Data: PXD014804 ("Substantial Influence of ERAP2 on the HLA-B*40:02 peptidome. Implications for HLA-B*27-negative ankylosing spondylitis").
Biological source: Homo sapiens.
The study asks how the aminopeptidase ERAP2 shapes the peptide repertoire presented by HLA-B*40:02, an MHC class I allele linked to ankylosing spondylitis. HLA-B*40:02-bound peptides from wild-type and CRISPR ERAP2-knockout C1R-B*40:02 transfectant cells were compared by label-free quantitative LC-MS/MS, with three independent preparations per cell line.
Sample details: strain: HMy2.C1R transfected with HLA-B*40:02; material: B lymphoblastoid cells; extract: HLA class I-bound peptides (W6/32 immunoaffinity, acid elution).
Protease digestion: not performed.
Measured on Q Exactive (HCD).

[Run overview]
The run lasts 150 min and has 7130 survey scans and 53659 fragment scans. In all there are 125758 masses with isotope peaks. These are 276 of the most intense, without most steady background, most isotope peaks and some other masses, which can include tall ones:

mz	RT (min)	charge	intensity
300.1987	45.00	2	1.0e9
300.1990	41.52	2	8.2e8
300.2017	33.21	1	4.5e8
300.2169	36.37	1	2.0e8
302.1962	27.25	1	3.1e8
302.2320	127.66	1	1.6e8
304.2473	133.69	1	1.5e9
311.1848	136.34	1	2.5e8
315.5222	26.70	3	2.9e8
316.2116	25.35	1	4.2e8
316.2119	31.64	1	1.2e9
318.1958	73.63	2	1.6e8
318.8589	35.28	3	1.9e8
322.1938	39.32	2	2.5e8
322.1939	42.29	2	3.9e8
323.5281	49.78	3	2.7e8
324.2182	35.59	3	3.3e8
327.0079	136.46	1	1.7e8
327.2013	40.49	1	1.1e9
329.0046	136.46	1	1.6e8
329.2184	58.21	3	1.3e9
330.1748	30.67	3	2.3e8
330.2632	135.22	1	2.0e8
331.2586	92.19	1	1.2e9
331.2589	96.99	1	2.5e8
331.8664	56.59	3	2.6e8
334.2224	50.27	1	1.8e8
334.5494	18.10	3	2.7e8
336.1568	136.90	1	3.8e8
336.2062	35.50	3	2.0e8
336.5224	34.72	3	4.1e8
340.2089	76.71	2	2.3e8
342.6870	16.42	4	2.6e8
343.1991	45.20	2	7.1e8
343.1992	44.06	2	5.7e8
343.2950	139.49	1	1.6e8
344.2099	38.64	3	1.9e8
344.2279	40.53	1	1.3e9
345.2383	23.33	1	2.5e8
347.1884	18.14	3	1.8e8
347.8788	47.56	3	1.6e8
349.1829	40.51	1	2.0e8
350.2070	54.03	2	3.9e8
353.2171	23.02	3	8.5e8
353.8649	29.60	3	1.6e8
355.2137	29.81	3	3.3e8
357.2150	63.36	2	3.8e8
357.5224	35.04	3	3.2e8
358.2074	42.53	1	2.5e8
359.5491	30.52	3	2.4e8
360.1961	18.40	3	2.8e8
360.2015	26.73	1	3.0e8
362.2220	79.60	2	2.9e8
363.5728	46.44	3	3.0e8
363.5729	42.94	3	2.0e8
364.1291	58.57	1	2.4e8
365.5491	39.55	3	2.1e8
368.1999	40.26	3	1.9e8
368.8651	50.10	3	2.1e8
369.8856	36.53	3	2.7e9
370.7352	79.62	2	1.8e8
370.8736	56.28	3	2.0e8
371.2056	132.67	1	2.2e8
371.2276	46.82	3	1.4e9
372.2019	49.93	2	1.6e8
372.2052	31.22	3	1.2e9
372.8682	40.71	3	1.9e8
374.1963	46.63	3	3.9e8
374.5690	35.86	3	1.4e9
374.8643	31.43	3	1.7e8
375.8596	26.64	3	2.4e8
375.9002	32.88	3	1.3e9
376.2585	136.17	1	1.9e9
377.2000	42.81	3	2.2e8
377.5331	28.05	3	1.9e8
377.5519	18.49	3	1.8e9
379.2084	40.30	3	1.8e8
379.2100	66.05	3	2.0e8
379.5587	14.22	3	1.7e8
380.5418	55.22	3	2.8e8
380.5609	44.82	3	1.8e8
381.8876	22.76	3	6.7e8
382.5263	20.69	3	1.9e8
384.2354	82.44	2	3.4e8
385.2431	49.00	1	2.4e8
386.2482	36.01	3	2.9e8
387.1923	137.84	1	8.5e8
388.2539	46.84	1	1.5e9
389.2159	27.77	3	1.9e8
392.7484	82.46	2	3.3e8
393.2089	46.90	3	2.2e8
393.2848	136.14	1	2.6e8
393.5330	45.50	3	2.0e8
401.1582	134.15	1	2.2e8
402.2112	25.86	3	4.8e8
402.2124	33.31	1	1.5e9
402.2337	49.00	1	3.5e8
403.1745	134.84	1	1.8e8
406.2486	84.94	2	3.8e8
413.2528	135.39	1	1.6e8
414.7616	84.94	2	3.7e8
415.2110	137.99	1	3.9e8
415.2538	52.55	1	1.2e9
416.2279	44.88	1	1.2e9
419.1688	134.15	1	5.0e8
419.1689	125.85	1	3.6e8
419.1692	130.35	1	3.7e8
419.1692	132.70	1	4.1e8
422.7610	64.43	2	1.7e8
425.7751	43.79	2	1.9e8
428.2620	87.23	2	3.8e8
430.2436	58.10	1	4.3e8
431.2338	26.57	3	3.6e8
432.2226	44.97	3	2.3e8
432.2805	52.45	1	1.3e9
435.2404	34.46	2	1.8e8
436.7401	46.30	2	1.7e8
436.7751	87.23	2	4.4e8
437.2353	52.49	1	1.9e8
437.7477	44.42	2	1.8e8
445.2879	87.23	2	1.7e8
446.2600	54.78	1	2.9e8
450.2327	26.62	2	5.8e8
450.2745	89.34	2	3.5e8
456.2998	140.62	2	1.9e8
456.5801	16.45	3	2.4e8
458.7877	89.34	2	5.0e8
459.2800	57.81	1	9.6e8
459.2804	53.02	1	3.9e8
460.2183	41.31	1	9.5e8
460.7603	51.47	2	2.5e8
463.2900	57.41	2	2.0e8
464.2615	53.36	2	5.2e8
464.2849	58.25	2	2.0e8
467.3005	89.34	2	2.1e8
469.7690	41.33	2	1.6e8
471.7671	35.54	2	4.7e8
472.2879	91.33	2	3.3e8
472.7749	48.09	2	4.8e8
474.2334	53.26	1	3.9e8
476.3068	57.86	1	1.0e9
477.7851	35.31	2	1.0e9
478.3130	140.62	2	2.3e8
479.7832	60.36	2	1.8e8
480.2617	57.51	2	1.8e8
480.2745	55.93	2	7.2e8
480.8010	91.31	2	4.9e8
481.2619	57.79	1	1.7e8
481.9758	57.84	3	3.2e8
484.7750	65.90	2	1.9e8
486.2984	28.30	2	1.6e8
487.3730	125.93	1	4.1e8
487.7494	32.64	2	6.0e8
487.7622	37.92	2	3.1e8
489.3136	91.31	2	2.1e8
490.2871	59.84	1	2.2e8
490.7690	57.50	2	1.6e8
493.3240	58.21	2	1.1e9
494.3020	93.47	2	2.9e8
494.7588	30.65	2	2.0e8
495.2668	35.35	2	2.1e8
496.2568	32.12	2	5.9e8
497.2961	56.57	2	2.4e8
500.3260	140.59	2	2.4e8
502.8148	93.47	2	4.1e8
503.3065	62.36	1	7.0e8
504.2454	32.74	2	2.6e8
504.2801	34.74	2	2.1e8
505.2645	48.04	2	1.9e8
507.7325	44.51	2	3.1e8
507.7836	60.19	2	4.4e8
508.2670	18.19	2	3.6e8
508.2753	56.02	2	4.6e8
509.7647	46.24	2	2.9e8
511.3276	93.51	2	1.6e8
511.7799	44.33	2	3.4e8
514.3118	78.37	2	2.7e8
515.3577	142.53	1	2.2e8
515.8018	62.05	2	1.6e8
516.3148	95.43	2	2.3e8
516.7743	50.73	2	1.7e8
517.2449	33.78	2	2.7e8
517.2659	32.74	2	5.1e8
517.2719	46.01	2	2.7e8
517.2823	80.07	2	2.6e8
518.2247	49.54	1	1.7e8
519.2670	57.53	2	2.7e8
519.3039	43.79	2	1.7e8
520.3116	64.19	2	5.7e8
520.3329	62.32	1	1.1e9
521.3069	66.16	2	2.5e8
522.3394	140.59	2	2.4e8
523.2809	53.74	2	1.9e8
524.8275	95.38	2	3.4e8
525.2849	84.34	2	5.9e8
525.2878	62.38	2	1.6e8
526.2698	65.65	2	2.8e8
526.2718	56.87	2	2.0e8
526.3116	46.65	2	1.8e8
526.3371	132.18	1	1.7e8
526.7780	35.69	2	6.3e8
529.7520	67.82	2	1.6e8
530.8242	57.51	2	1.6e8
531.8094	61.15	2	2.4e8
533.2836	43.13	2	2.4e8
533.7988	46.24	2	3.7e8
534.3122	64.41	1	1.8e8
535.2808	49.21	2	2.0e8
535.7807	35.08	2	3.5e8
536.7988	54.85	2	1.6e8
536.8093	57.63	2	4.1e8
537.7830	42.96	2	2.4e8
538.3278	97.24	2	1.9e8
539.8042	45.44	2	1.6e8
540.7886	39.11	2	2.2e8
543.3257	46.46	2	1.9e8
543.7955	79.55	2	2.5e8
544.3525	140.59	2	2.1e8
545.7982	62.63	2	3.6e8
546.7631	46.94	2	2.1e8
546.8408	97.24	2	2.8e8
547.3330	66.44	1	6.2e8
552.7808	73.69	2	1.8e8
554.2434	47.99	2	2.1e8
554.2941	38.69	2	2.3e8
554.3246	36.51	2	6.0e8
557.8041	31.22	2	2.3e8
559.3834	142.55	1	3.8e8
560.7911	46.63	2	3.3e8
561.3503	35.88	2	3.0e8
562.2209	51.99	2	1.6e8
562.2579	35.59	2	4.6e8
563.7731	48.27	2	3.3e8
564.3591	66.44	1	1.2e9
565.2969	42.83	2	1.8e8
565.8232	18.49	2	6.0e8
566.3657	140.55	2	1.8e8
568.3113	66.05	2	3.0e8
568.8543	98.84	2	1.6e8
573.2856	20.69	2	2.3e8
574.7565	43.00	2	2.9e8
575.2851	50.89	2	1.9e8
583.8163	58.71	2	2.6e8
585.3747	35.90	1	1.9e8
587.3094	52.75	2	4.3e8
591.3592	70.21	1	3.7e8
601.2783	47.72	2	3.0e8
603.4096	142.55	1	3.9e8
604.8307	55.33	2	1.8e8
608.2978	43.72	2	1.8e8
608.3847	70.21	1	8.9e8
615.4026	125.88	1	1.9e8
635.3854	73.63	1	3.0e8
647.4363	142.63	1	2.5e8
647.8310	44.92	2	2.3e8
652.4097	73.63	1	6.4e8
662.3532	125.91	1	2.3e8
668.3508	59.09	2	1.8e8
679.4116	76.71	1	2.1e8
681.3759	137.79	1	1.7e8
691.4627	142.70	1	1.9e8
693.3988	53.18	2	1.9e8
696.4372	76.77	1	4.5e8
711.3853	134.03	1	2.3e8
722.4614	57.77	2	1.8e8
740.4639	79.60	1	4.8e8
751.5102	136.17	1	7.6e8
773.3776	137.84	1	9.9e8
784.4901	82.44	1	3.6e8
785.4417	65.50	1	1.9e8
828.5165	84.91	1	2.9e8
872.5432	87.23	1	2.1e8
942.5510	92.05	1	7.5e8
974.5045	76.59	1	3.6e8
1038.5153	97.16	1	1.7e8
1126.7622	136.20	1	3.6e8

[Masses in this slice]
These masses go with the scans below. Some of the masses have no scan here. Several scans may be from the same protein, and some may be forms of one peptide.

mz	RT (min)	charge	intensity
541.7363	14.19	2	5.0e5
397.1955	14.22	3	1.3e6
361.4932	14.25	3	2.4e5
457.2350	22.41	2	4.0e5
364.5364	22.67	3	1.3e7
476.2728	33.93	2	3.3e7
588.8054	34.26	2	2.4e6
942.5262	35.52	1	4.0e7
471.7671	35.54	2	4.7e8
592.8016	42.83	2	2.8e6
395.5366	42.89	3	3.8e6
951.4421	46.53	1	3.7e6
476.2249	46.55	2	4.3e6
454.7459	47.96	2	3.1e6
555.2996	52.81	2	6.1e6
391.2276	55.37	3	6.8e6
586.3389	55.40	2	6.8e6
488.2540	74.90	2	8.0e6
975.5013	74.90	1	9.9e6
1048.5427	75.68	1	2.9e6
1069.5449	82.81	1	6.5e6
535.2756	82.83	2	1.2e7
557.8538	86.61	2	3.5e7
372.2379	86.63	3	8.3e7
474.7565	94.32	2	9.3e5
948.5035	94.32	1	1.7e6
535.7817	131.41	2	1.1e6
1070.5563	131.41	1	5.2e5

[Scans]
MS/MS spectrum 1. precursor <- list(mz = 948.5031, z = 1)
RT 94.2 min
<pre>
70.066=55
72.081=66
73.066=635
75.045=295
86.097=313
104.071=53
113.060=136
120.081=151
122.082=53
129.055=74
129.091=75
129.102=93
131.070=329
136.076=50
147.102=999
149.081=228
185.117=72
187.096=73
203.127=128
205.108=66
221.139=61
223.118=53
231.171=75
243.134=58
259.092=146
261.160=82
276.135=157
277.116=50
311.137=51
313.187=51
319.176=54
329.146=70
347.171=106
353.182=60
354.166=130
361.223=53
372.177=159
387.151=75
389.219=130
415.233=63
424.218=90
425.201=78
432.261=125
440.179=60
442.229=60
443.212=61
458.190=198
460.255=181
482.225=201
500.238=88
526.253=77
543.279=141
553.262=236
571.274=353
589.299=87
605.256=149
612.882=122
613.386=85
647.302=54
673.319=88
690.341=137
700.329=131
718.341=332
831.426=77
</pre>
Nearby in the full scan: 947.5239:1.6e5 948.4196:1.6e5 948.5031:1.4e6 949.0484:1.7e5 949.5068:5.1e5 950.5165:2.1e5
Matched peaks: [(231.171, "y2 +LV"), (259.092, "b2 +EE"), (372.177, "b3 +I"), (443.212, "b4 +A"), (500.238, "b5 +G"), (571.274, "b6 +A"), (718.341, "b7 +F"), (831.426, "b8 +L"), (425.201, "b4-H2O"), (482.225, "b5-H2O"), (553.262, "b6-H2O"), (700.329, "b7-H2O"), (543.279, "a6"), (690.341, "a7"), (276.135, "int(GAF)"), (313.187, "int(IAGA)"), (347.171, "int(AGAF)"), (389.219, "int(GAFL)"), (72.081, "Imm-V"), (86.097, "Imm-L/I"), (120.081, "Imm-F")]
Proposed sequence: EEIAGAFLV, 0.99

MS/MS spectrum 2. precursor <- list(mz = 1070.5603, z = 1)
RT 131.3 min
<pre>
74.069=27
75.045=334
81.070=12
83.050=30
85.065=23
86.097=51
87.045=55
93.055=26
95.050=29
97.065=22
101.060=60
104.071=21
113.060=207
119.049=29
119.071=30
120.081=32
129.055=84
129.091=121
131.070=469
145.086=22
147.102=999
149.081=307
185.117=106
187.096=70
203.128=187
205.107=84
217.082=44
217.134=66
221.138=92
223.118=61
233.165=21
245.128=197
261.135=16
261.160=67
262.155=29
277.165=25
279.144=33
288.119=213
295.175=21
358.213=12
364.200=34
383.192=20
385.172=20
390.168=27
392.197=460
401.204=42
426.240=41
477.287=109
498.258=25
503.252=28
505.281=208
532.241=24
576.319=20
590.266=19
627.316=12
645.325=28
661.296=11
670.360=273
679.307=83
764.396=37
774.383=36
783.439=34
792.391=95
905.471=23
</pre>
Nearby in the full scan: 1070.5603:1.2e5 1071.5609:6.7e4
Matched peaks: [(426.240, "y3 +FLF"), (670.360, "y5 +PF"), (783.439, "y6 +L"), (217.082, "b2 +SE"), (288.119, "b3 +A"), (401.204, "b4 +L"), (498.258, "b5 +P"), (645.325, "b6 +F"), (792.391, "b7 +F"), (905.471, "b8 +L"), (261.160, "y2-H2O"), (383.192, "b4-H2O"), (627.316, "b6-H2O"), (774.383, "b7-H2O"), (764.396, "a7"), (86.097, "Imm-L/I"), (120.081, "Imm-F")]
Proposed sequence: SEALPFFLF, 0.99

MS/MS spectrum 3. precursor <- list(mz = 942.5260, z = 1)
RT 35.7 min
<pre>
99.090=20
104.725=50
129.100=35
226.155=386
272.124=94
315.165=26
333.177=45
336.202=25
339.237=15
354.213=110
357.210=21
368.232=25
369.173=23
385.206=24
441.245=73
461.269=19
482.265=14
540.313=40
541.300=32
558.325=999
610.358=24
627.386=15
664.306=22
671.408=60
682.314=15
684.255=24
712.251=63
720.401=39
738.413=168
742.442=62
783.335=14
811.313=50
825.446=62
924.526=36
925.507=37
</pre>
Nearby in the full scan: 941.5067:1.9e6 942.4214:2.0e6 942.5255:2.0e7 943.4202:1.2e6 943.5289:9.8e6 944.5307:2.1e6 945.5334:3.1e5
Matched peaks: [(333.177, "y3 +QSV"), (461.269, "y4 +K"), (558.325, "y5 +P"), (671.408, "y6 +L"), (742.442, "y7 +A"), (272.124, "b3 +AEA"), (385.206, "b4 +L"), (482.265, "b5 +P"), (610.358, "b6 +K"), (738.413, "b7 +Q"), (825.446, "b8 +S"), (315.165, "y3-H2O"), (540.313, "y5-H2O"), (541.300, "y5-NH3"), (720.401, "b7-H2O"), (357.210, "a4"), (925.507, "precursor-NH3"), (226.155, "int(PK)"), (339.237, "int(LPK)"), (354.213, "int(PKQ)"), (441.245, "int(PKQS)")]
Proposed sequence: AEALPKQSV, 0.99

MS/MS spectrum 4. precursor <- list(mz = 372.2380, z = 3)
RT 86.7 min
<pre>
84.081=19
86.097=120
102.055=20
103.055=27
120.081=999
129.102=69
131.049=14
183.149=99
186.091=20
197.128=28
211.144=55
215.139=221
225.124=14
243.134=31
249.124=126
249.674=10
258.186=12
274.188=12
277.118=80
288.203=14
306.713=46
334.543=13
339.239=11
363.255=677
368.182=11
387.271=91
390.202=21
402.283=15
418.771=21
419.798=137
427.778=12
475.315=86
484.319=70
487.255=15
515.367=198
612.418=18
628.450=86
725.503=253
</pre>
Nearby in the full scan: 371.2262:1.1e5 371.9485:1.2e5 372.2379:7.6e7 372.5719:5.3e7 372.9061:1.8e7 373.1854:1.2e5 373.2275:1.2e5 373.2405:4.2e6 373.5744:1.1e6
Matched peaks: [(288.203, "y2 +RL"), (387.271, "y3 +V"), (515.367, "y4 +K"), (258.186, "y4²⁺"), (628.450, "y5 +I"), (725.503, "y6 +P"), (363.255, "y6²⁺"), (419.798, "y7²⁺ +I"), (484.319, "y8²⁺ +E"), (277.118, "b2 +FE"), (390.202, "b3 +I"), (487.255, "b4 +P"), (249.674, "y4-NH3²⁺"), (475.315, "y8-H2O²⁺"), (249.124, "a2"), (183.149, "int(IP-CO)"), (211.144, "int(IP)"), (215.139, "int(EI-CO)"), (225.124, "int(EI-H2O)"), (243.134, "int(EI)"), (339.239, "int(PIK)"), (84.081, "Imm-K-NH3"), (86.097, "Imm-L/I"), (102.055, "Imm-E"), (120.081, "Imm-F")]
Proposed sequence: FEIPIKVRL, 0.99

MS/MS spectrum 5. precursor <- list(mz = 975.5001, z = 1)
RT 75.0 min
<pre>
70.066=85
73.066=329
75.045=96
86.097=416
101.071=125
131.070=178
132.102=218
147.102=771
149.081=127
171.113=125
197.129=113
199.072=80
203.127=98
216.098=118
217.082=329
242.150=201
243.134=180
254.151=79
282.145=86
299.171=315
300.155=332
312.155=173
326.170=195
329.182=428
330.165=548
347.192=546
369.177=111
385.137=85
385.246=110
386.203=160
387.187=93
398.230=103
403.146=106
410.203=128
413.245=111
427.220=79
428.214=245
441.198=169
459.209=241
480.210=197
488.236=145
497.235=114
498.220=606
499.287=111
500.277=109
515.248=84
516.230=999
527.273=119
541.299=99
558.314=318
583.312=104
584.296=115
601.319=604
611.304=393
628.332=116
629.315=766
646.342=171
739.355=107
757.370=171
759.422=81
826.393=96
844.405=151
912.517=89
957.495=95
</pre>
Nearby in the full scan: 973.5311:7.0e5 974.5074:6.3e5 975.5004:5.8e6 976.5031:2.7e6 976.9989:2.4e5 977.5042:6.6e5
Matched peaks: [(132.102, "y1 +L"), (347.192, "y3 +QS"), (646.342, "y6 +EGI"), (759.422, "y7 +I"), (217.082, "b2 +SE"), (330.165, "b3 +I"), (459.209, "b4 +E"), (516.230, "b5 +G"), (629.315, "b6 +I"), (757.370, "b7 +Q"), (844.405, "b8 +S"), (329.182, "y3-H2O"), (499.287, "y5-H2O"), (500.277, "y5-NH3"), (628.332, "y6-H2O"), (441.198, "b4-H2O"), (498.220, "b5-H2O"), (611.304, "b6-H2O"), (826.393, "b8-H2O"), (488.236, "a5"), (601.319, "a6"), (957.495, "precursor-H2O"), (171.113, "int(GI)"), (216.098, "int(QS)"), (242.150, "int(IQ)"), (243.134, "int(EI)"), (282.145, "int(IEG-H2O)"), (299.171, "int(GIQ)"), (300.155, "int(IEG)"), (386.203, "int(GIQS)"), (428.214, "int(EGIQ)"), (86.097, "Imm-L/I"), (101.071, "Imm-Q")]
Proposed sequence: SEIEGIQSL, 0.99

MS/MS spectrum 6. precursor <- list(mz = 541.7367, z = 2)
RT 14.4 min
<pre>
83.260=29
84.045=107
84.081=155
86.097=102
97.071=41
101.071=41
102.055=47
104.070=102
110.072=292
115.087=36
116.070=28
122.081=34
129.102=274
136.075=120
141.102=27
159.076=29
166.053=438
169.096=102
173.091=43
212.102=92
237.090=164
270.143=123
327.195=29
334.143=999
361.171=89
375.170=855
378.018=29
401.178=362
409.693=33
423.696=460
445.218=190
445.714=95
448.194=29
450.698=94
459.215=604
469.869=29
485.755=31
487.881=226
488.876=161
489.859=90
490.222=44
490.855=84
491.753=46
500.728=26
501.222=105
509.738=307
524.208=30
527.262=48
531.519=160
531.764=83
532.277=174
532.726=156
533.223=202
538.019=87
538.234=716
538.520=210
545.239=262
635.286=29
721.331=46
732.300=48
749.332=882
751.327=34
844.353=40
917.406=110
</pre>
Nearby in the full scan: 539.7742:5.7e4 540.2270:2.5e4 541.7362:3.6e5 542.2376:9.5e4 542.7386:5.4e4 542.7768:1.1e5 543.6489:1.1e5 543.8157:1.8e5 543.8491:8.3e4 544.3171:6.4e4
Matched peaks: [(166.053, "y1 +M(+15.99)"), (237.090, "y2 +A"), (334.143, "y3 +P"), (545.239, "y5 +PN"), (401.178, "b3 +RED"), (538.234, "b4 +H"), (635.286, "b5 +P"), (749.332, "b6 +N"), (375.170, "b6²⁺"), (423.696, "b7²⁺ +P"), (459.215, "b8²⁺ +A"), (173.091, "y2-CH4SO"), (270.143, "y3-CH4SO"), (732.300, "b6-NH3"), (450.698, "b8-NH3²⁺"), (509.738, "precursor-CH4SO²⁺"), (533.223, "precursor-NH3²⁺"), (141.102, "int(PA-CO)"), (169.096, "int(PA)"), (212.102, "int(PN)"), (84.045, "Imm-E-H2O"), (102.055, "Imm-E"), (110.072, "Imm-H")]
Proposed sequence: REDHPNPAM(+15.99), 0.99

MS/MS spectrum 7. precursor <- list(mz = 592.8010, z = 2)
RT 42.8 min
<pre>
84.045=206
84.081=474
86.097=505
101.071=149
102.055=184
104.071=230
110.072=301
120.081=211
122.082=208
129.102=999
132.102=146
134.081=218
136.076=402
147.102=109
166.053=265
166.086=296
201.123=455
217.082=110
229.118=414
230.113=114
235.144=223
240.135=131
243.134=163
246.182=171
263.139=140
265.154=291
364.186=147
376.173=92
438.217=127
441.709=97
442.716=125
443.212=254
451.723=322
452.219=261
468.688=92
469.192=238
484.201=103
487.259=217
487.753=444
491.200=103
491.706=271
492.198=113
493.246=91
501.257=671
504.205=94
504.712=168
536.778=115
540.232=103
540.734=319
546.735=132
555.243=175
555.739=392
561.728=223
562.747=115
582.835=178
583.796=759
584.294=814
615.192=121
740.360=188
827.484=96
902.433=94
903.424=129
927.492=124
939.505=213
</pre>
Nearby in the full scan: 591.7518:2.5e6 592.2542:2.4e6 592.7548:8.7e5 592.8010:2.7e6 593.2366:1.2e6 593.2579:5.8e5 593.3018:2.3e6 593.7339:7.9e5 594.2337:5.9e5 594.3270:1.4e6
Matched peaks: [(166.086, "y1 +F"), (265.154, "y2 +V"), (927.492, "y7"), (484.201, "b4-NH3"), (740.360, "b6-NH3"), (902.433, "b7-H2O"), (903.424, "b7-NH3"), (451.723, "b7-H2O²⁺"), (452.219, "b7-NH3²⁺"), (501.257, "b8-H2O²⁺"), (101.071, "a1"), (230.113, "a2"), (583.796, "precursor-H2O²⁺"), (584.294, "precursor-NH3²⁺"), (84.045, "Imm-E-H2O"), (84.081, "Imm-K-NH3"), (102.055, "Imm-E"), (120.081, "Imm-F"), (136.076, "Imm-Y")]
Proposed sequence: QEKDQKYVF, 0.90

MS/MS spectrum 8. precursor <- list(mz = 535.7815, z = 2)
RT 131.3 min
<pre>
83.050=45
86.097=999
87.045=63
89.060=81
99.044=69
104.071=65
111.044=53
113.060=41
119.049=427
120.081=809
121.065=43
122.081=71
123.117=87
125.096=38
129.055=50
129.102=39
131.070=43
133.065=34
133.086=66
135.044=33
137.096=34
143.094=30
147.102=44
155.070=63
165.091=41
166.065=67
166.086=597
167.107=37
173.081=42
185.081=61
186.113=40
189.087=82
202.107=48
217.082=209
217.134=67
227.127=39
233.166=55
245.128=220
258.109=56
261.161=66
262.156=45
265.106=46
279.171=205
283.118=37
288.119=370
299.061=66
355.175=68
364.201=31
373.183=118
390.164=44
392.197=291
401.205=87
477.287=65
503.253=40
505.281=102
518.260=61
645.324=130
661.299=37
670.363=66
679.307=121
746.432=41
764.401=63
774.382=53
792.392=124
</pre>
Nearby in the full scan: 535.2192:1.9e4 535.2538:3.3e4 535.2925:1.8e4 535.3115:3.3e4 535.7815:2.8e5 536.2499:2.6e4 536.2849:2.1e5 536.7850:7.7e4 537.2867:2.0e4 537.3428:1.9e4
The same neutral mass as scan 2, at another charge and at about the same time. Recurring here: scan 2's b2, b3, b4, b6, b7 and y5.
Matched peaks: [(166.086, "y1 +F"), (279.171, "y2 +L"), (670.363, "y5 +PFF"), (217.082, "b2 +SE"), (288.119, "b3 +A"), (401.205, "b4 +L"), (645.324, "b6 +PF"), (792.392, "b7 +F"), (261.161, "y2-H2O"), (774.382, "b7-H2O"), (189.087, "a2"), (764.401, "a7"), (217.134, "int(PF-CO)"), (245.128, "int(PF)"), (392.197, "int(PFF)"), (505.281, "int(LPFF)"), (86.097, "Imm-L/I"), (120.081, "Imm-F")]
Proposed sequence: SEALPFFLF, 0.99

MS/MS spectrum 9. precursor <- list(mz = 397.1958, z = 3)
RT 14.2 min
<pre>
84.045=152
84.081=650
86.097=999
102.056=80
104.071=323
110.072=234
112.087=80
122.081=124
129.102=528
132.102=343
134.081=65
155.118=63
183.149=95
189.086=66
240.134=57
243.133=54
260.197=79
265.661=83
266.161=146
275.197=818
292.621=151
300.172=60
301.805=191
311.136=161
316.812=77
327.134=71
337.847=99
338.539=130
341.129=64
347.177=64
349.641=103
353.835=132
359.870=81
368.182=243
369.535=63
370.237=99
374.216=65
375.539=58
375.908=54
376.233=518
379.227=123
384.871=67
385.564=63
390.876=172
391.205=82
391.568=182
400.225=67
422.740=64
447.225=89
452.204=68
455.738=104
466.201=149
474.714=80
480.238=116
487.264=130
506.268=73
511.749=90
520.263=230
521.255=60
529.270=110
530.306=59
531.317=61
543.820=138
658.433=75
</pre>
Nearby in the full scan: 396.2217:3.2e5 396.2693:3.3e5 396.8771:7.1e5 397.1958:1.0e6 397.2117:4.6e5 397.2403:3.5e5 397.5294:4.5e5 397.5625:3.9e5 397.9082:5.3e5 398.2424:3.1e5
Matched peaks: nothing assigned
Proposed sequence: unassigned

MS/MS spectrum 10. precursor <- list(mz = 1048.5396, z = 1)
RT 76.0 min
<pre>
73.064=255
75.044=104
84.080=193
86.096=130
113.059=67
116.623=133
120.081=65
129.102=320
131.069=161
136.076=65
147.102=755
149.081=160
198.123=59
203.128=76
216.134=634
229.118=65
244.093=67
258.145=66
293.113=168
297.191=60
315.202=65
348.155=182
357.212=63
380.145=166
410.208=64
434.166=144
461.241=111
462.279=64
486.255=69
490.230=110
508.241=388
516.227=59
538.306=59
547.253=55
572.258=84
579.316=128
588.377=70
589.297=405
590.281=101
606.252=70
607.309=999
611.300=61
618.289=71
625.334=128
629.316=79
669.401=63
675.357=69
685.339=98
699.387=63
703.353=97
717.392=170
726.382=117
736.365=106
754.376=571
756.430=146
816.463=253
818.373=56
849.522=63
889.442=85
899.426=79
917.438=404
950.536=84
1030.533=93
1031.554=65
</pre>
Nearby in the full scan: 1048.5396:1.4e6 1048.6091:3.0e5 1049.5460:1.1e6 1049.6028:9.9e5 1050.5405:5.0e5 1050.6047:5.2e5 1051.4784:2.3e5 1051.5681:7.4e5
Matched peaks: [(669.401, "y5"), (756.430, "y6 +S"), (293.113, "b2 +YE"), (380.145, "b3 +S"), (508.241, "b4 +K"), (607.309, "b5 +V"), (754.376, "b6 +F"), (917.438, "b7 +Y"), (490.230, "b4-H2O"), (589.297, "b5-H2O"), (590.281, "b5-NH3"), (736.365, "b6-H2O"), (899.426, "b7-H2O"), (579.316, "a5"), (726.382, "a6"), (889.442, "a7"), (1030.533, "precursor-H2O"), (198.123, "int(SK-H2O)"), (216.134, "int(SK)"), (297.191, "int(SKV-H2O)"), (315.202, "int(SKV)"), (410.208, "int(VFY)"), (538.306, "int(KVFY)"), (84.080, "Imm-K-NH3"), (86.096, "Imm-L/I"), (120.081, "Imm-F"), (136.076, "Imm-Y")]
Proposed sequence: YESKVFYL, 0.99

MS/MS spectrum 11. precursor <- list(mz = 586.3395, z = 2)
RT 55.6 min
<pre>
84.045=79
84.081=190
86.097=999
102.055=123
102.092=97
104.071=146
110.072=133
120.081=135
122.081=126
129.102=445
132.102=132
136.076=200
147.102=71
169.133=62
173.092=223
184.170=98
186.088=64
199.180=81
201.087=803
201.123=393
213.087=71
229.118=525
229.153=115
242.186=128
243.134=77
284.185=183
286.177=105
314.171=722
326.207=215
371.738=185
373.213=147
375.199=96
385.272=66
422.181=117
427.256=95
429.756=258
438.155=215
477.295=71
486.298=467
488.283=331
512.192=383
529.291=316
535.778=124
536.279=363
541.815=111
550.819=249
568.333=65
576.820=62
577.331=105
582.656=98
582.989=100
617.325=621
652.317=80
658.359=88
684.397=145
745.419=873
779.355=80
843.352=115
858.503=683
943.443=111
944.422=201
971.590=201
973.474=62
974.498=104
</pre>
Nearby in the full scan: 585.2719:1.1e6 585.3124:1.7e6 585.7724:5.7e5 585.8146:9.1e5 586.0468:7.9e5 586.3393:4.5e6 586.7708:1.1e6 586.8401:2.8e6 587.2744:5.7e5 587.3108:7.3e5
Matched peaks: [(375.199, "y3 +REA"), (488.283, "y4 +I"), (617.325, "y5 +E"), (745.419, "y6 +K"), (373.213, "y6²⁺"), (858.503, "y7 +L"), (429.756, "y7²⁺"), (971.590, "y8 +I"), (486.298, "y8²⁺"), (550.819, "y9²⁺ +E"), (201.087, "b2 +AE"), (314.171, "b3 +I"), (427.256, "b4 +L"), (684.397, "b6 +KE"), (477.295, "b8²⁺ +IR"), (541.815, "b9²⁺ +E"), (173.092, "a2"), (286.177, "a3"), (577.331, "precursor-H2O²⁺"), (242.186, "int(LK)"), (243.134, "int(EI)"), (84.045, "Imm-E-H2O"), (84.081, "Imm-K-NH3"), (86.097, "Imm-L/I"), (102.055, "Imm-E")]
Proposed sequence: AEILKEIREA, 0.99

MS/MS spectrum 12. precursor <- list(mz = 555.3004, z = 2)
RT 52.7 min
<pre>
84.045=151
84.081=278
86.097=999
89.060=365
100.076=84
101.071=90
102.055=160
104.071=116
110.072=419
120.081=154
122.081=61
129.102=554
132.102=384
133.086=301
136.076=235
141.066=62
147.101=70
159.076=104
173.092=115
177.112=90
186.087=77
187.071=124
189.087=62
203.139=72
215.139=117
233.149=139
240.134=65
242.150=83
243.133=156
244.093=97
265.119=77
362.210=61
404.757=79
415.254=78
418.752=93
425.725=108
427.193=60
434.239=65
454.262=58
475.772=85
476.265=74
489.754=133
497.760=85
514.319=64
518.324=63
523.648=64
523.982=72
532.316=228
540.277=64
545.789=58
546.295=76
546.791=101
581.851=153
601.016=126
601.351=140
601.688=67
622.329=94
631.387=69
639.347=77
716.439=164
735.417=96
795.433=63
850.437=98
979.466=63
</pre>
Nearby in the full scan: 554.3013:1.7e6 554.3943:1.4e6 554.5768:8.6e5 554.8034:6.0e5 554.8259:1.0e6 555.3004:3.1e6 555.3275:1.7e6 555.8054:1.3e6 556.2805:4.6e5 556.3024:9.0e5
Matched peaks: [(132.102, "y1 +L"), (795.433, "y7"), (187.071, "b2 +GE"), (622.329, "b6"), (735.417, "b7 +I"), (850.437, "b8 +D"), (425.725, "b8²⁺"), (489.754, "b9²⁺ +Q"), (242.150, "y2-H2O"), (243.133, "y2-NH3"), (159.076, "a2"), (546.295, "precursor-H2O²⁺"), (546.791, "precursor-NH3²⁺"), (84.045, "Imm-E-H2O"), (84.081, "Imm-K-NH3"), (86.097, "Imm-L/I"), (101.071, "Imm-Q"), (102.055, "Imm-E"), (110.072, "Imm-H")]
Proposed sequence: GEKGLHIDQL, 0.99

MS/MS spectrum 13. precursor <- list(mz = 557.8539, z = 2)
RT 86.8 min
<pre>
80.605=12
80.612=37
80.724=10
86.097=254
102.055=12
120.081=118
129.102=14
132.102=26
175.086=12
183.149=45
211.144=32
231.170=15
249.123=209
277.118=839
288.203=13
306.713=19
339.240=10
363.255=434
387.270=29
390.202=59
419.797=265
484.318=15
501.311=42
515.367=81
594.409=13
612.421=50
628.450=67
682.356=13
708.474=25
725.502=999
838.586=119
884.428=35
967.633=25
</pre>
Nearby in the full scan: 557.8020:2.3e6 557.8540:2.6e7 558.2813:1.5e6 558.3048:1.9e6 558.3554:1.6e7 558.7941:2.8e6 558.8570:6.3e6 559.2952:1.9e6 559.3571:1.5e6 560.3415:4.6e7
The same neutral mass as scan 4, in a different charge state and at about the same time. Recurring here: scan 4's y2, y3, y4, y5, y6, y6²⁺, y7²⁺ and y8²⁺.
Matched peaks: [(132.102, "y1 +L"), (288.203, "y2 +R"), (387.270, "y3 +V"), (515.367, "y4 +K"), (628.450, "y5 +I"), (725.502, "y6 +P"), (363.255, "y6²⁺"), (838.586, "y7 +I"), (419.797, "y7²⁺"), (967.633, "y8 +E"), (484.318, "y8²⁺"), (277.118, "b2 +FE"), (390.202, "b3 +I"), (708.474, "y6-NH3"), (249.123, "a2"), (183.149, "int(IP-CO)"), (211.144, "int(IP)"), (339.240, "int(PIK)"), (594.409, "int(PIKVR)"), (86.097, "Imm-L/I"), (102.055, "Imm-E"), (120.081, "Imm-F")]
Proposed sequence: FEIPIKVRL, 0.99

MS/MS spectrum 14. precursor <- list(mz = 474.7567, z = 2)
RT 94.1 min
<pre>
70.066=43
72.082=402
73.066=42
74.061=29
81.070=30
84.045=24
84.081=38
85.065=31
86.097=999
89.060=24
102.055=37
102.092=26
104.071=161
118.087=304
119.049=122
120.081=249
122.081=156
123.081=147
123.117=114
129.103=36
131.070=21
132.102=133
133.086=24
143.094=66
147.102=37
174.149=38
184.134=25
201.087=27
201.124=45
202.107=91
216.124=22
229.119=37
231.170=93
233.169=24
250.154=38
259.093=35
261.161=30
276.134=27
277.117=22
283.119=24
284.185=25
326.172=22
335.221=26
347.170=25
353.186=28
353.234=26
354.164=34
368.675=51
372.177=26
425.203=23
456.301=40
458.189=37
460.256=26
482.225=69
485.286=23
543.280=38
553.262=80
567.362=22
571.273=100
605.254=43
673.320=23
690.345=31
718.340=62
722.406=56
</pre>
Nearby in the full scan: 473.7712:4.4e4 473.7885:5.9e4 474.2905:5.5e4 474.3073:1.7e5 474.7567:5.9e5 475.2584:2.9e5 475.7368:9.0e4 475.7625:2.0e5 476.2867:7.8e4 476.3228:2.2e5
The same neutral mass as scan 1, in a different charge state and at about the same time. The peaks in common include that scan's b2, b3, b6, b7 and y2.
Matched peaks: [(118.087, "y1 +V"), (231.170, "y2 +L"), (259.093, "b2 +EE"), (372.177, "b3 +I"), (571.273, "b6 +AGA"), (718.340, "b7 +F"), (354.164, "b3-H2O"), (425.203, "b4-H2O"), (482.225, "b5-H2O"), (553.262, "b6-H2O"), (102.055, "a1"), (543.280, "a6"), (690.345, "a7"), (261.161, "int(FL)"), (276.134, "int(GAF)"), (347.170, "int(AGAF)"), (72.082, "Imm-V"), (84.045, "Imm-E-H2O"), (86.097, "Imm-L/I"), (120.081, "Imm-F")]
Proposed sequence: EEIAGAFLV, 0.99

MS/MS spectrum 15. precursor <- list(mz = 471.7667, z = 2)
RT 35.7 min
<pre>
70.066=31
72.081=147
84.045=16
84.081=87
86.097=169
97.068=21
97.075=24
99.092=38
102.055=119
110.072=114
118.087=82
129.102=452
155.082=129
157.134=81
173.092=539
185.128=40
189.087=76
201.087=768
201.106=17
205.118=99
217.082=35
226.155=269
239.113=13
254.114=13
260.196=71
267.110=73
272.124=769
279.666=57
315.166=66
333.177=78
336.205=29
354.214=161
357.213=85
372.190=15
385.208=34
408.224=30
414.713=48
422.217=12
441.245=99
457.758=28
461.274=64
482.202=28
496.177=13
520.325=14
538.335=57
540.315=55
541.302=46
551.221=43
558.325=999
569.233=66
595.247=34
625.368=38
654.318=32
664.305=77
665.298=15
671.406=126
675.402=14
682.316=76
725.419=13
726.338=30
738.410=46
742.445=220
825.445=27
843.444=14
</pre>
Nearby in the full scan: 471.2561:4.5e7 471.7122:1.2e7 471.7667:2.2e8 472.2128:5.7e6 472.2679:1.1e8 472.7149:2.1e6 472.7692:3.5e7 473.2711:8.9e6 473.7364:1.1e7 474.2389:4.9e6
Same neutral mass as scan 3, in a different charge state and at about the same time. Shared peaks include scan 3's b4, b7, b8, y3, y4, y5, y6 and y7.
Matched peaks: [(118.087, "y1 +V"), (205.118, "y2 +S"), (333.177, "y3 +Q"), (461.274, "y4 +K"), (558.325, "y5 +P"), (279.666, "y5²⁺"), (671.406, "y6 +L"), (336.205, "y6²⁺"), (742.445, "y7 +A"), (201.087, "b2 +AE"), (272.124, "b3 +A"), (385.208, "b4 +L"), (738.410, "b7 +PKQ"), (825.445, "b8 +S"), (315.166, "y3-H2O"), (540.315, "y5-H2O"), (541.302, "y5-NH3"), (725.419, "y7-NH3"), (254.114, "b3-H2O"), (173.092, "a2"), (357.213, "a4"), (157.134, "int(AL-CO)"), (185.128, "int(AL)"), (226.155, "int(PK)"), (354.214, "int(PKQ)"), (441.245, "int(PKQS)"), (70.066, "Imm-P"), (72.081, "Imm-V"), (84.045, "Imm-E-H2O"), (84.081, "Imm-K-NH3"), (86.097, "Imm-L/I"), (102.055, "Imm-E")]
Proposed sequence: AEALPKQSV, 0.99

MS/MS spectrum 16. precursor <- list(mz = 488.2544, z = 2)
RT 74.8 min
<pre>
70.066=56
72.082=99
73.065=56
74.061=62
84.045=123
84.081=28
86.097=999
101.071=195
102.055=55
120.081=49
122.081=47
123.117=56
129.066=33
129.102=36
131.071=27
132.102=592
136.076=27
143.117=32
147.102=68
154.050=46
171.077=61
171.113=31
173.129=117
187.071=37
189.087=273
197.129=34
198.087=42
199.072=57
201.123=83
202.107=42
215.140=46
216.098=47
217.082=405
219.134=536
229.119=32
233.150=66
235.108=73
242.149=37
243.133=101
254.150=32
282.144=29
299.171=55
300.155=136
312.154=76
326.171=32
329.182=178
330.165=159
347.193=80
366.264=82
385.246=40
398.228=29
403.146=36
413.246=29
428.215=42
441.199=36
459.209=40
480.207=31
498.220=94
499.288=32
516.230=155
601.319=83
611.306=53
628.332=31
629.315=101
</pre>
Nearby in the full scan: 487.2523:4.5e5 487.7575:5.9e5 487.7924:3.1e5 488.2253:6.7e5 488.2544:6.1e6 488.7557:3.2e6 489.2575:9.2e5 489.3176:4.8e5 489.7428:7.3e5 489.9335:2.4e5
Same neutral mass as scan 5, in a different charge state and at about the same time. The peaks in common include scan 5's b2, b3, b4, b5, b6, y1 and y3.
Matched peaks: [(132.102, "y1 +L"), (219.134, "y2 +S"), (347.193, "y3 +Q"), (217.082, "b2 +SE"), (330.165, "b3 +I"), (459.209, "b4 +E"), (516.230, "b5 +G"), (629.315, "b6 +I"), (201.123, "y2-H2O"), (329.182, "y3-H2O"), (499.288, "y5-H2O"), (628.332, "y6-H2O"), (199.072, "b2-H2O"), (312.154, "b3-H2O"), (441.199, "b4-H2O"), (498.220, "b5-H2O"), (611.306, "b6-H2O"), (189.087, "a2"), (601.319, "a6"), (143.117, "int(GI-CO)"), (171.113, "int(GI)"), (187.071, "int(EG)"), (198.087, "int(QS-H2O)"), (215.140, "int(EI-CO)"), (216.098, "int(QS)"), (242.149, "int(IQ)"), (243.133, "int(EI)"), (282.144, "int(IEG-H2O)"), (299.171, "int(GIQ)"), (300.155, "int(IEG)"), (428.215, "int(EGIQ)"), (84.045, "Imm-E-H2O"), (86.097, "Imm-L/I"), (101.071, "Imm-Q"), (102.055, "Imm-E")]
Proposed sequence: SEIEGIQSL, 0.99

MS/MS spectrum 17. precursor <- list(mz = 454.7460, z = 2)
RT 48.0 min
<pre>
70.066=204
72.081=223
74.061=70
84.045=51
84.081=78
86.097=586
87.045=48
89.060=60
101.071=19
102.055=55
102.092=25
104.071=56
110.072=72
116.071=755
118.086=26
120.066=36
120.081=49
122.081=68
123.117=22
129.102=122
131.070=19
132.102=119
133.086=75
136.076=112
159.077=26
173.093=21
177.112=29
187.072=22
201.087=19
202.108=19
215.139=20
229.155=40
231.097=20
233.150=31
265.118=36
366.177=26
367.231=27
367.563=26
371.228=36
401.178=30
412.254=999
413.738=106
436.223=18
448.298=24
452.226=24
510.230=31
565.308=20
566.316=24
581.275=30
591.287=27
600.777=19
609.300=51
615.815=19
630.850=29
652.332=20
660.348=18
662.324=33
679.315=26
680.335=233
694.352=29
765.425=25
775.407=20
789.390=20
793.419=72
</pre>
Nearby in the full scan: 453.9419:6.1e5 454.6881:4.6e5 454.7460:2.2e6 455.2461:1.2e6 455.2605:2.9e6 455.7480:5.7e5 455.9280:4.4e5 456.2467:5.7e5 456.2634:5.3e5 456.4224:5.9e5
Matched peaks: [(116.071, "y1 +P"), (229.155, "y2 +L"), (366.177, "b3 +VEH"), (510.230, "b5 +GS"), (609.300, "b6 +V"), (680.335, "b7 +A"), (793.419, "b8 +L"), (591.287, "b6-H2O"), (662.324, "b7-H2O"), (775.407, "b8-H2O"), (765.425, "a8"), (371.228, "int(SVAL)"), (70.066, "Imm-P"), (72.081, "Imm-V"), (84.045, "Imm-E-H2O"), (86.097, "Imm-L/I"), (102.055, "Imm-E"), (110.072, "Imm-H")]
Proposed sequence: VEHGSVALP, 0.99

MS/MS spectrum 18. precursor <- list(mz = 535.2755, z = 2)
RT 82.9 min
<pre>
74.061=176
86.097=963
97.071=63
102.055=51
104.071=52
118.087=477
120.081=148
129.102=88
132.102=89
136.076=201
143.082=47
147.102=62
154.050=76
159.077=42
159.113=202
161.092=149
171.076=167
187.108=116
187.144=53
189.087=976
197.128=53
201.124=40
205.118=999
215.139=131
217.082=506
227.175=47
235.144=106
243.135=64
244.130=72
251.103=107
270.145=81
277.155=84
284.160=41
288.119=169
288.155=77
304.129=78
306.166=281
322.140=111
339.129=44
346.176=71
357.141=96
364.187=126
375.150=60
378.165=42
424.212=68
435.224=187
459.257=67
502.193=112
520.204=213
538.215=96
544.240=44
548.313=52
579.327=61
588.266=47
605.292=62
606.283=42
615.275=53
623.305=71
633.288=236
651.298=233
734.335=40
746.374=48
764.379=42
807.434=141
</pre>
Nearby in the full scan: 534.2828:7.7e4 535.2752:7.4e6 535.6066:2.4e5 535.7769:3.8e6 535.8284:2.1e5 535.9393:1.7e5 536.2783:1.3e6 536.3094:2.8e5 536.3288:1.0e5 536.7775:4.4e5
Matched peaks: [(118.087, "y1 +V"), (205.118, "y2 +S"), (306.166, "y3 +T"), (217.082, "b2 +SE"), (288.119, "b3 +A"), (375.150, "b4 +S"), (538.215, "b5 +Y"), (651.298, "b6 +L"), (764.379, "b7 +I"), (187.108, "y2-H2O"), (288.155, "y3-H2O"), (357.141, "b4-H2O"), (520.204, "b5-H2O"), (633.288, "b6-H2O"), (746.374, "b7-H2O"), (189.087, "a2"), (623.305, "a6"), (159.077, "int(AS)"), (187.144, "int(IT-CO)"), (197.128, "int(IT-H2O)"), (215.139, "int(IT)"), (227.175, "int(LI)"), (251.103, "int(SY)"), (277.155, "int(YL)"), (304.129, "int(ASY-H2O)"), (322.140, "int(ASY)"), (346.176, "int(SYL-H2O)"), (364.187, "int(SYL)"), (435.224, "int(ASYL)"), (74.061, "Imm-T"), (86.097, "Imm-L/I"), (102.055, "Imm-E"), (136.076, "Imm-Y")]
Proposed sequence: SEASYLITSV, 0.99

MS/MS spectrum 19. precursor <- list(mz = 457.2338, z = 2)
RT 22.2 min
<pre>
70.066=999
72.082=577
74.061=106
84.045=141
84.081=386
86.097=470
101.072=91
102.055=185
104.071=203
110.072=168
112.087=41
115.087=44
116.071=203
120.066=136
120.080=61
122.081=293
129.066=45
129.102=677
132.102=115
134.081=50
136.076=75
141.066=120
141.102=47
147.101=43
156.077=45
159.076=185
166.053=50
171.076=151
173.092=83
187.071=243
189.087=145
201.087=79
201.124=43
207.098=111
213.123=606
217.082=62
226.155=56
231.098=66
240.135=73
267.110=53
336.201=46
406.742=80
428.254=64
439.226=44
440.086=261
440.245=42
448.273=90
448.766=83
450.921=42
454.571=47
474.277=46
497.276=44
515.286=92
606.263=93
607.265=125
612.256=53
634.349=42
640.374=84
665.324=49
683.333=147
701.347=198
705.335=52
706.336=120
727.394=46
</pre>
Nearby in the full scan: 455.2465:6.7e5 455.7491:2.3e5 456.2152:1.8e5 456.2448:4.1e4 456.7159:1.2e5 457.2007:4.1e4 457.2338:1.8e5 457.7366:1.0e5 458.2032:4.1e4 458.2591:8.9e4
Matched peaks: [(116.071, "y1 +P"), (213.123, "y2 +P"), (727.394, "y7"), (187.071, "b2 +GE"), (701.347, "b7"), (683.333, "b7-H2O"), (159.076, "a2"), (70.066, "Imm-P"), (74.061, "Imm-T"), (84.045, "Imm-E-H2O"), (84.081, "Imm-K-NH3"), (102.055, "Imm-E")]
Proposed sequence: GESPKTTPP, 0.55 or GEASEKVPP, 0.10 or another sequence or form, 0.35

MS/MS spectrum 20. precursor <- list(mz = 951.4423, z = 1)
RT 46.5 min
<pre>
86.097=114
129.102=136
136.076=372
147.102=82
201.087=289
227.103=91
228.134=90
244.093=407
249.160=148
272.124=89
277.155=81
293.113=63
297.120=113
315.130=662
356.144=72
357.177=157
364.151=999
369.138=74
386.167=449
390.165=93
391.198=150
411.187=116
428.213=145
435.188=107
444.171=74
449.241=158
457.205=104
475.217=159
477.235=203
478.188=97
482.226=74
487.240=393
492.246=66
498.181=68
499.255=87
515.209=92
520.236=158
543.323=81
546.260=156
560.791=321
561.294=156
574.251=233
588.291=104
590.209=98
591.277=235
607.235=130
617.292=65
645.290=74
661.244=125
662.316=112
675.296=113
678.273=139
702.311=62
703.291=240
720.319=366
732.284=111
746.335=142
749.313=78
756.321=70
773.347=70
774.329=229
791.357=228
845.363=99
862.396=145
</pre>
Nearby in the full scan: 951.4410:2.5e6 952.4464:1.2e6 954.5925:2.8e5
Matched peaks: [(475.217, "y5"), (201.087, "b2 +AE"), (364.151, "b3 +Y"), (477.235, "b4 +I"), (591.277, "b5 +N"), (720.319, "b6 +E"), (791.357, "b7 +A"), (862.396, "b8 +A"), (457.205, "y5-H2O"), (574.251, "b5-NH3"), (702.311, "b6-H2O"), (703.291, "b6-NH3"), (773.347, "b7-H2O"), (774.329, "b7-NH3"), (845.363, "b8-NH3"), (449.241, "a4"), (272.124, "int(EAA)"), (297.120, "int(NEA-H2O)"), (315.130, "int(NEA)"), (357.177, "int(INE)"), (386.167, "int(NEAA)"), (391.198, "int(YIN)"), (428.213, "int(INEA)"), (86.097, "Imm-L/I"), (136.076, "Imm-Y")]
Proposed sequence: AEYINEAAA, 0.99

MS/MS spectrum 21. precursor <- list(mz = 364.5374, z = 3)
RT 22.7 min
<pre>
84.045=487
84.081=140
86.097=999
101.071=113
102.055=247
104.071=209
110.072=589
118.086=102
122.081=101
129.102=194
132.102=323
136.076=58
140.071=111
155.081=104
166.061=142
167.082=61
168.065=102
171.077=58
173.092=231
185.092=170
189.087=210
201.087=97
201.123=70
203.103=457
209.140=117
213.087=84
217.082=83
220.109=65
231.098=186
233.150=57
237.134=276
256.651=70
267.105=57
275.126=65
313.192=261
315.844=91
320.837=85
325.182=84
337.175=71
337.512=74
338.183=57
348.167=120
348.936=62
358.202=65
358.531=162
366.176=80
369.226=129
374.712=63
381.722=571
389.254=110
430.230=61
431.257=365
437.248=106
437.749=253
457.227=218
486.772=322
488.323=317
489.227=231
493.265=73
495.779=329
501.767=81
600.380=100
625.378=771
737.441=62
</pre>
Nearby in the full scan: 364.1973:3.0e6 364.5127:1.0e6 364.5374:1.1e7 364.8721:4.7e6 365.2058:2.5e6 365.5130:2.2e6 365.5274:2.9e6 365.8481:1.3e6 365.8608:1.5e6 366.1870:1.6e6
Matched peaks: [(132.102, "y1 +L"), (233.150, "y2 +T"), (389.254, "y3 +R"), (488.323, "y4 +V"), (625.378, "y5 +H"), (313.192, "y5²⁺"), (381.722, "y6²⁺ +H"), (431.257, "y7²⁺ +V"), (495.779, "y8²⁺ +E"), (231.098, "b2 +TE"), (430.230, "b7²⁺"), (486.772, "y8-H2O²⁺"), (213.087, "b2-H2O"), (203.103, "a2"), (358.531, "precursor-H2O³⁺"), (209.140, "int(VH-CO)"), (237.134, "int(VH)"), (275.126, "int(HH)"), (348.167, "int(EVH-H2O)"), (366.176, "int(EVH)"), (84.045, "Imm-E-H2O"), (86.097, "Imm-L/I"), (102.055, "Imm-E"), (110.072, "Imm-H")]
Proposed sequence: TEVHHVRTL, 0.99

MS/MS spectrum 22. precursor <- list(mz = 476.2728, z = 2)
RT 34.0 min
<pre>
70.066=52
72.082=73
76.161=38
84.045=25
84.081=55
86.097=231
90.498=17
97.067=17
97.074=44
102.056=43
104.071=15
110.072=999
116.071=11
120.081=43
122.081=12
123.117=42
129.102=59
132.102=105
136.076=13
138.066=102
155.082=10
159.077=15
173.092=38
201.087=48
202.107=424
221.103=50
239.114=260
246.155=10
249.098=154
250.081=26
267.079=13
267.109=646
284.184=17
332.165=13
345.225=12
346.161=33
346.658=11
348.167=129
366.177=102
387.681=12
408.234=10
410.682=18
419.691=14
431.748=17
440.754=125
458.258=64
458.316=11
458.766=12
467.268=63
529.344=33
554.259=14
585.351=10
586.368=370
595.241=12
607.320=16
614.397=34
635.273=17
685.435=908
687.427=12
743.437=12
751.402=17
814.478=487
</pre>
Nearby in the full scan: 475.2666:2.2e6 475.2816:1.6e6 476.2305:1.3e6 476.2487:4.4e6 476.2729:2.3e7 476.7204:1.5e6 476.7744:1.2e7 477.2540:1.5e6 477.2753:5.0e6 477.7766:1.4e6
Matched peaks: [(246.155, "y2 +RA"), (345.225, "y3 +V"), (529.344, "y5 +AL"), (586.368, "y6 +G"), (685.435, "y7 +V"), (814.478, "y8 +E"), (267.109, "b2 +HE"), (366.177, "b3 +V"), (607.320, "b6 +GAL"), (431.748, "b8²⁺ +VR"), (249.098, "b2-H2O"), (348.167, "b3-H2O"), (239.114, "a2"), (467.268, "precursor-H2O²⁺"), (72.082, "Imm-V"), (84.045, "Imm-E-H2O"), (86.097, "Imm-L/I"), (102.056, "Imm-E"), (110.072, "Imm-H")]
Proposed sequence: HEVGALVRA, 0.99

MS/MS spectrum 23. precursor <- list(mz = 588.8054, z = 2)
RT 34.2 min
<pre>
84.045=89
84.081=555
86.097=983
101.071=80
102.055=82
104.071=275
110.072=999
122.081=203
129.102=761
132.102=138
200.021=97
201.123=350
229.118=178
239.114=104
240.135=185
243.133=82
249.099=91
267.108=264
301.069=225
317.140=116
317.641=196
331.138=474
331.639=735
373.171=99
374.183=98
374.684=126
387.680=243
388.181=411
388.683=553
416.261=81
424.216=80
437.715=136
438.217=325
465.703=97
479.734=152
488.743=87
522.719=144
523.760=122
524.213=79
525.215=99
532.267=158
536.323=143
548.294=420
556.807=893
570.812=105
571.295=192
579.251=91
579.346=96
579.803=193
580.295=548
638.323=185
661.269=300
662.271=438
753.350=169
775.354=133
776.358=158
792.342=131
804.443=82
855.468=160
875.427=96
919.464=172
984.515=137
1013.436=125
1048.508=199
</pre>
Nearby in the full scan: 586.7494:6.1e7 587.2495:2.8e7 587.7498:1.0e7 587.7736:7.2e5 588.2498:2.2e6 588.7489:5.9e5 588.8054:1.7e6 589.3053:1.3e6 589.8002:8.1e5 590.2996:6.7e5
Matched peaks: [(132.102, "y1 +L"), (416.261, "y3 +RQ"), (804.443, "y6 +M(+15.99)LQ"), (919.464, "y7 +D"), (1048.508, "y8 +E"), (373.171, "b3 +KED"), (243.133, "y2-NH3"), (855.468, "y7-CH4SO"), (984.515, "y8-CH4SO"), (240.135, "b2-H2O"), (556.807, "precursor-CH4SO²⁺"), (579.803, "precursor-H2O²⁺"), (580.295, "precursor-NH3²⁺"), (84.045, "Imm-E-H2O"), (84.081, "Imm-K-NH3"), (86.097, "Imm-L/I"), (101.071, "Imm-Q"), (102.055, "Imm-E")]
Proposed sequence: KEDM(+15.99)LQRQL, 0.99

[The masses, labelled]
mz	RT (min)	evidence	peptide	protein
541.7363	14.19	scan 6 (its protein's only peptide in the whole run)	REDHPNPAM(+15.99)	PHYKPL (rests on one peptide)
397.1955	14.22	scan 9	unlabelled	-
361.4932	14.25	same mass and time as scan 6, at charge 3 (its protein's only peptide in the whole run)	REDHPNPAM(+15.99)	PHYKPL (rests on one peptide)
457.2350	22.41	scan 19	GESPKTTPP (uncertain)	FMNL3, if the peptide is right
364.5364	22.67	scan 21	TEVHHVRTL	ARHGEF18
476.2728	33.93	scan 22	HEVGALVRA	IMP4
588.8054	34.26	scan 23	KEDM(+15.99)LQRQL	ARHGEF18
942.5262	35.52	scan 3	AEALPKQSV	BTF3
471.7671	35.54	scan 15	AEALPKQSV	BTF3
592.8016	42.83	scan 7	QEKDQKYVF	ARHGEF18
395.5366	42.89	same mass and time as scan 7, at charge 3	QEKDQKYVF	ARHGEF18
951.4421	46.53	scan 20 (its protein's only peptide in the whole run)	AEYINEAAA	TMEM18 (rests on one peptide)
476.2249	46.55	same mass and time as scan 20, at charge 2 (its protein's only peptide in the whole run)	AEYINEAAA	TMEM18 (rests on one peptide)
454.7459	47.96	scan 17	VEHGSVALP	TLN1
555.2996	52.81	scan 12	GEKGLHIDQL	CUL9
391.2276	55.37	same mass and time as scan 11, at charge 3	AEILKEIREA	ACSL4
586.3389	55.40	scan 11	AEILKEIREA	ACSL4
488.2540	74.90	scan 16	SEIEGIQSL	ARHGEF18
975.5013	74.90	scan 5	SEIEGIQSL	ARHGEF18
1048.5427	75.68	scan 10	YESKVFYL	YWHAH (or a close relative)
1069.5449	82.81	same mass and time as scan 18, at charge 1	SEASYLITSV	ACSL4
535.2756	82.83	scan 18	SEASYLITSV	ACSL4
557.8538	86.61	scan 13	FEIPIKVRL	ACSL4
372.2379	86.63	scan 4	FEIPIKVRL	ACSL4
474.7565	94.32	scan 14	EEIAGAFLV	FIRRM
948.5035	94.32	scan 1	EEIAGAFLV	FIRRM
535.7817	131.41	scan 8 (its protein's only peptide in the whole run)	SEALPFFLF	AFMID (rests on one peptide)
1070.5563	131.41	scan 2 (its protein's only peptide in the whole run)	SEALPFFLF	AFMID (rests on one peptide)

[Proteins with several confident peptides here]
- Scans 4, 11, 13 and 18: 3 peptides of Long-chain-fatty-acid--CoA ligase 4 (ACSL4, O60488). These scans cover residues 196-205, 647-656 and 665-673 of its 711 residues.
- Scans 5, 7, 16, 21 and 23: 4 peptides of Rho guanine nucleotide exchange factor 18 (ARHGEF18, Q6ZSZ5). These scans cover residues 458-466, 677-685, 716-724 and 877-885 of its 1361 residues.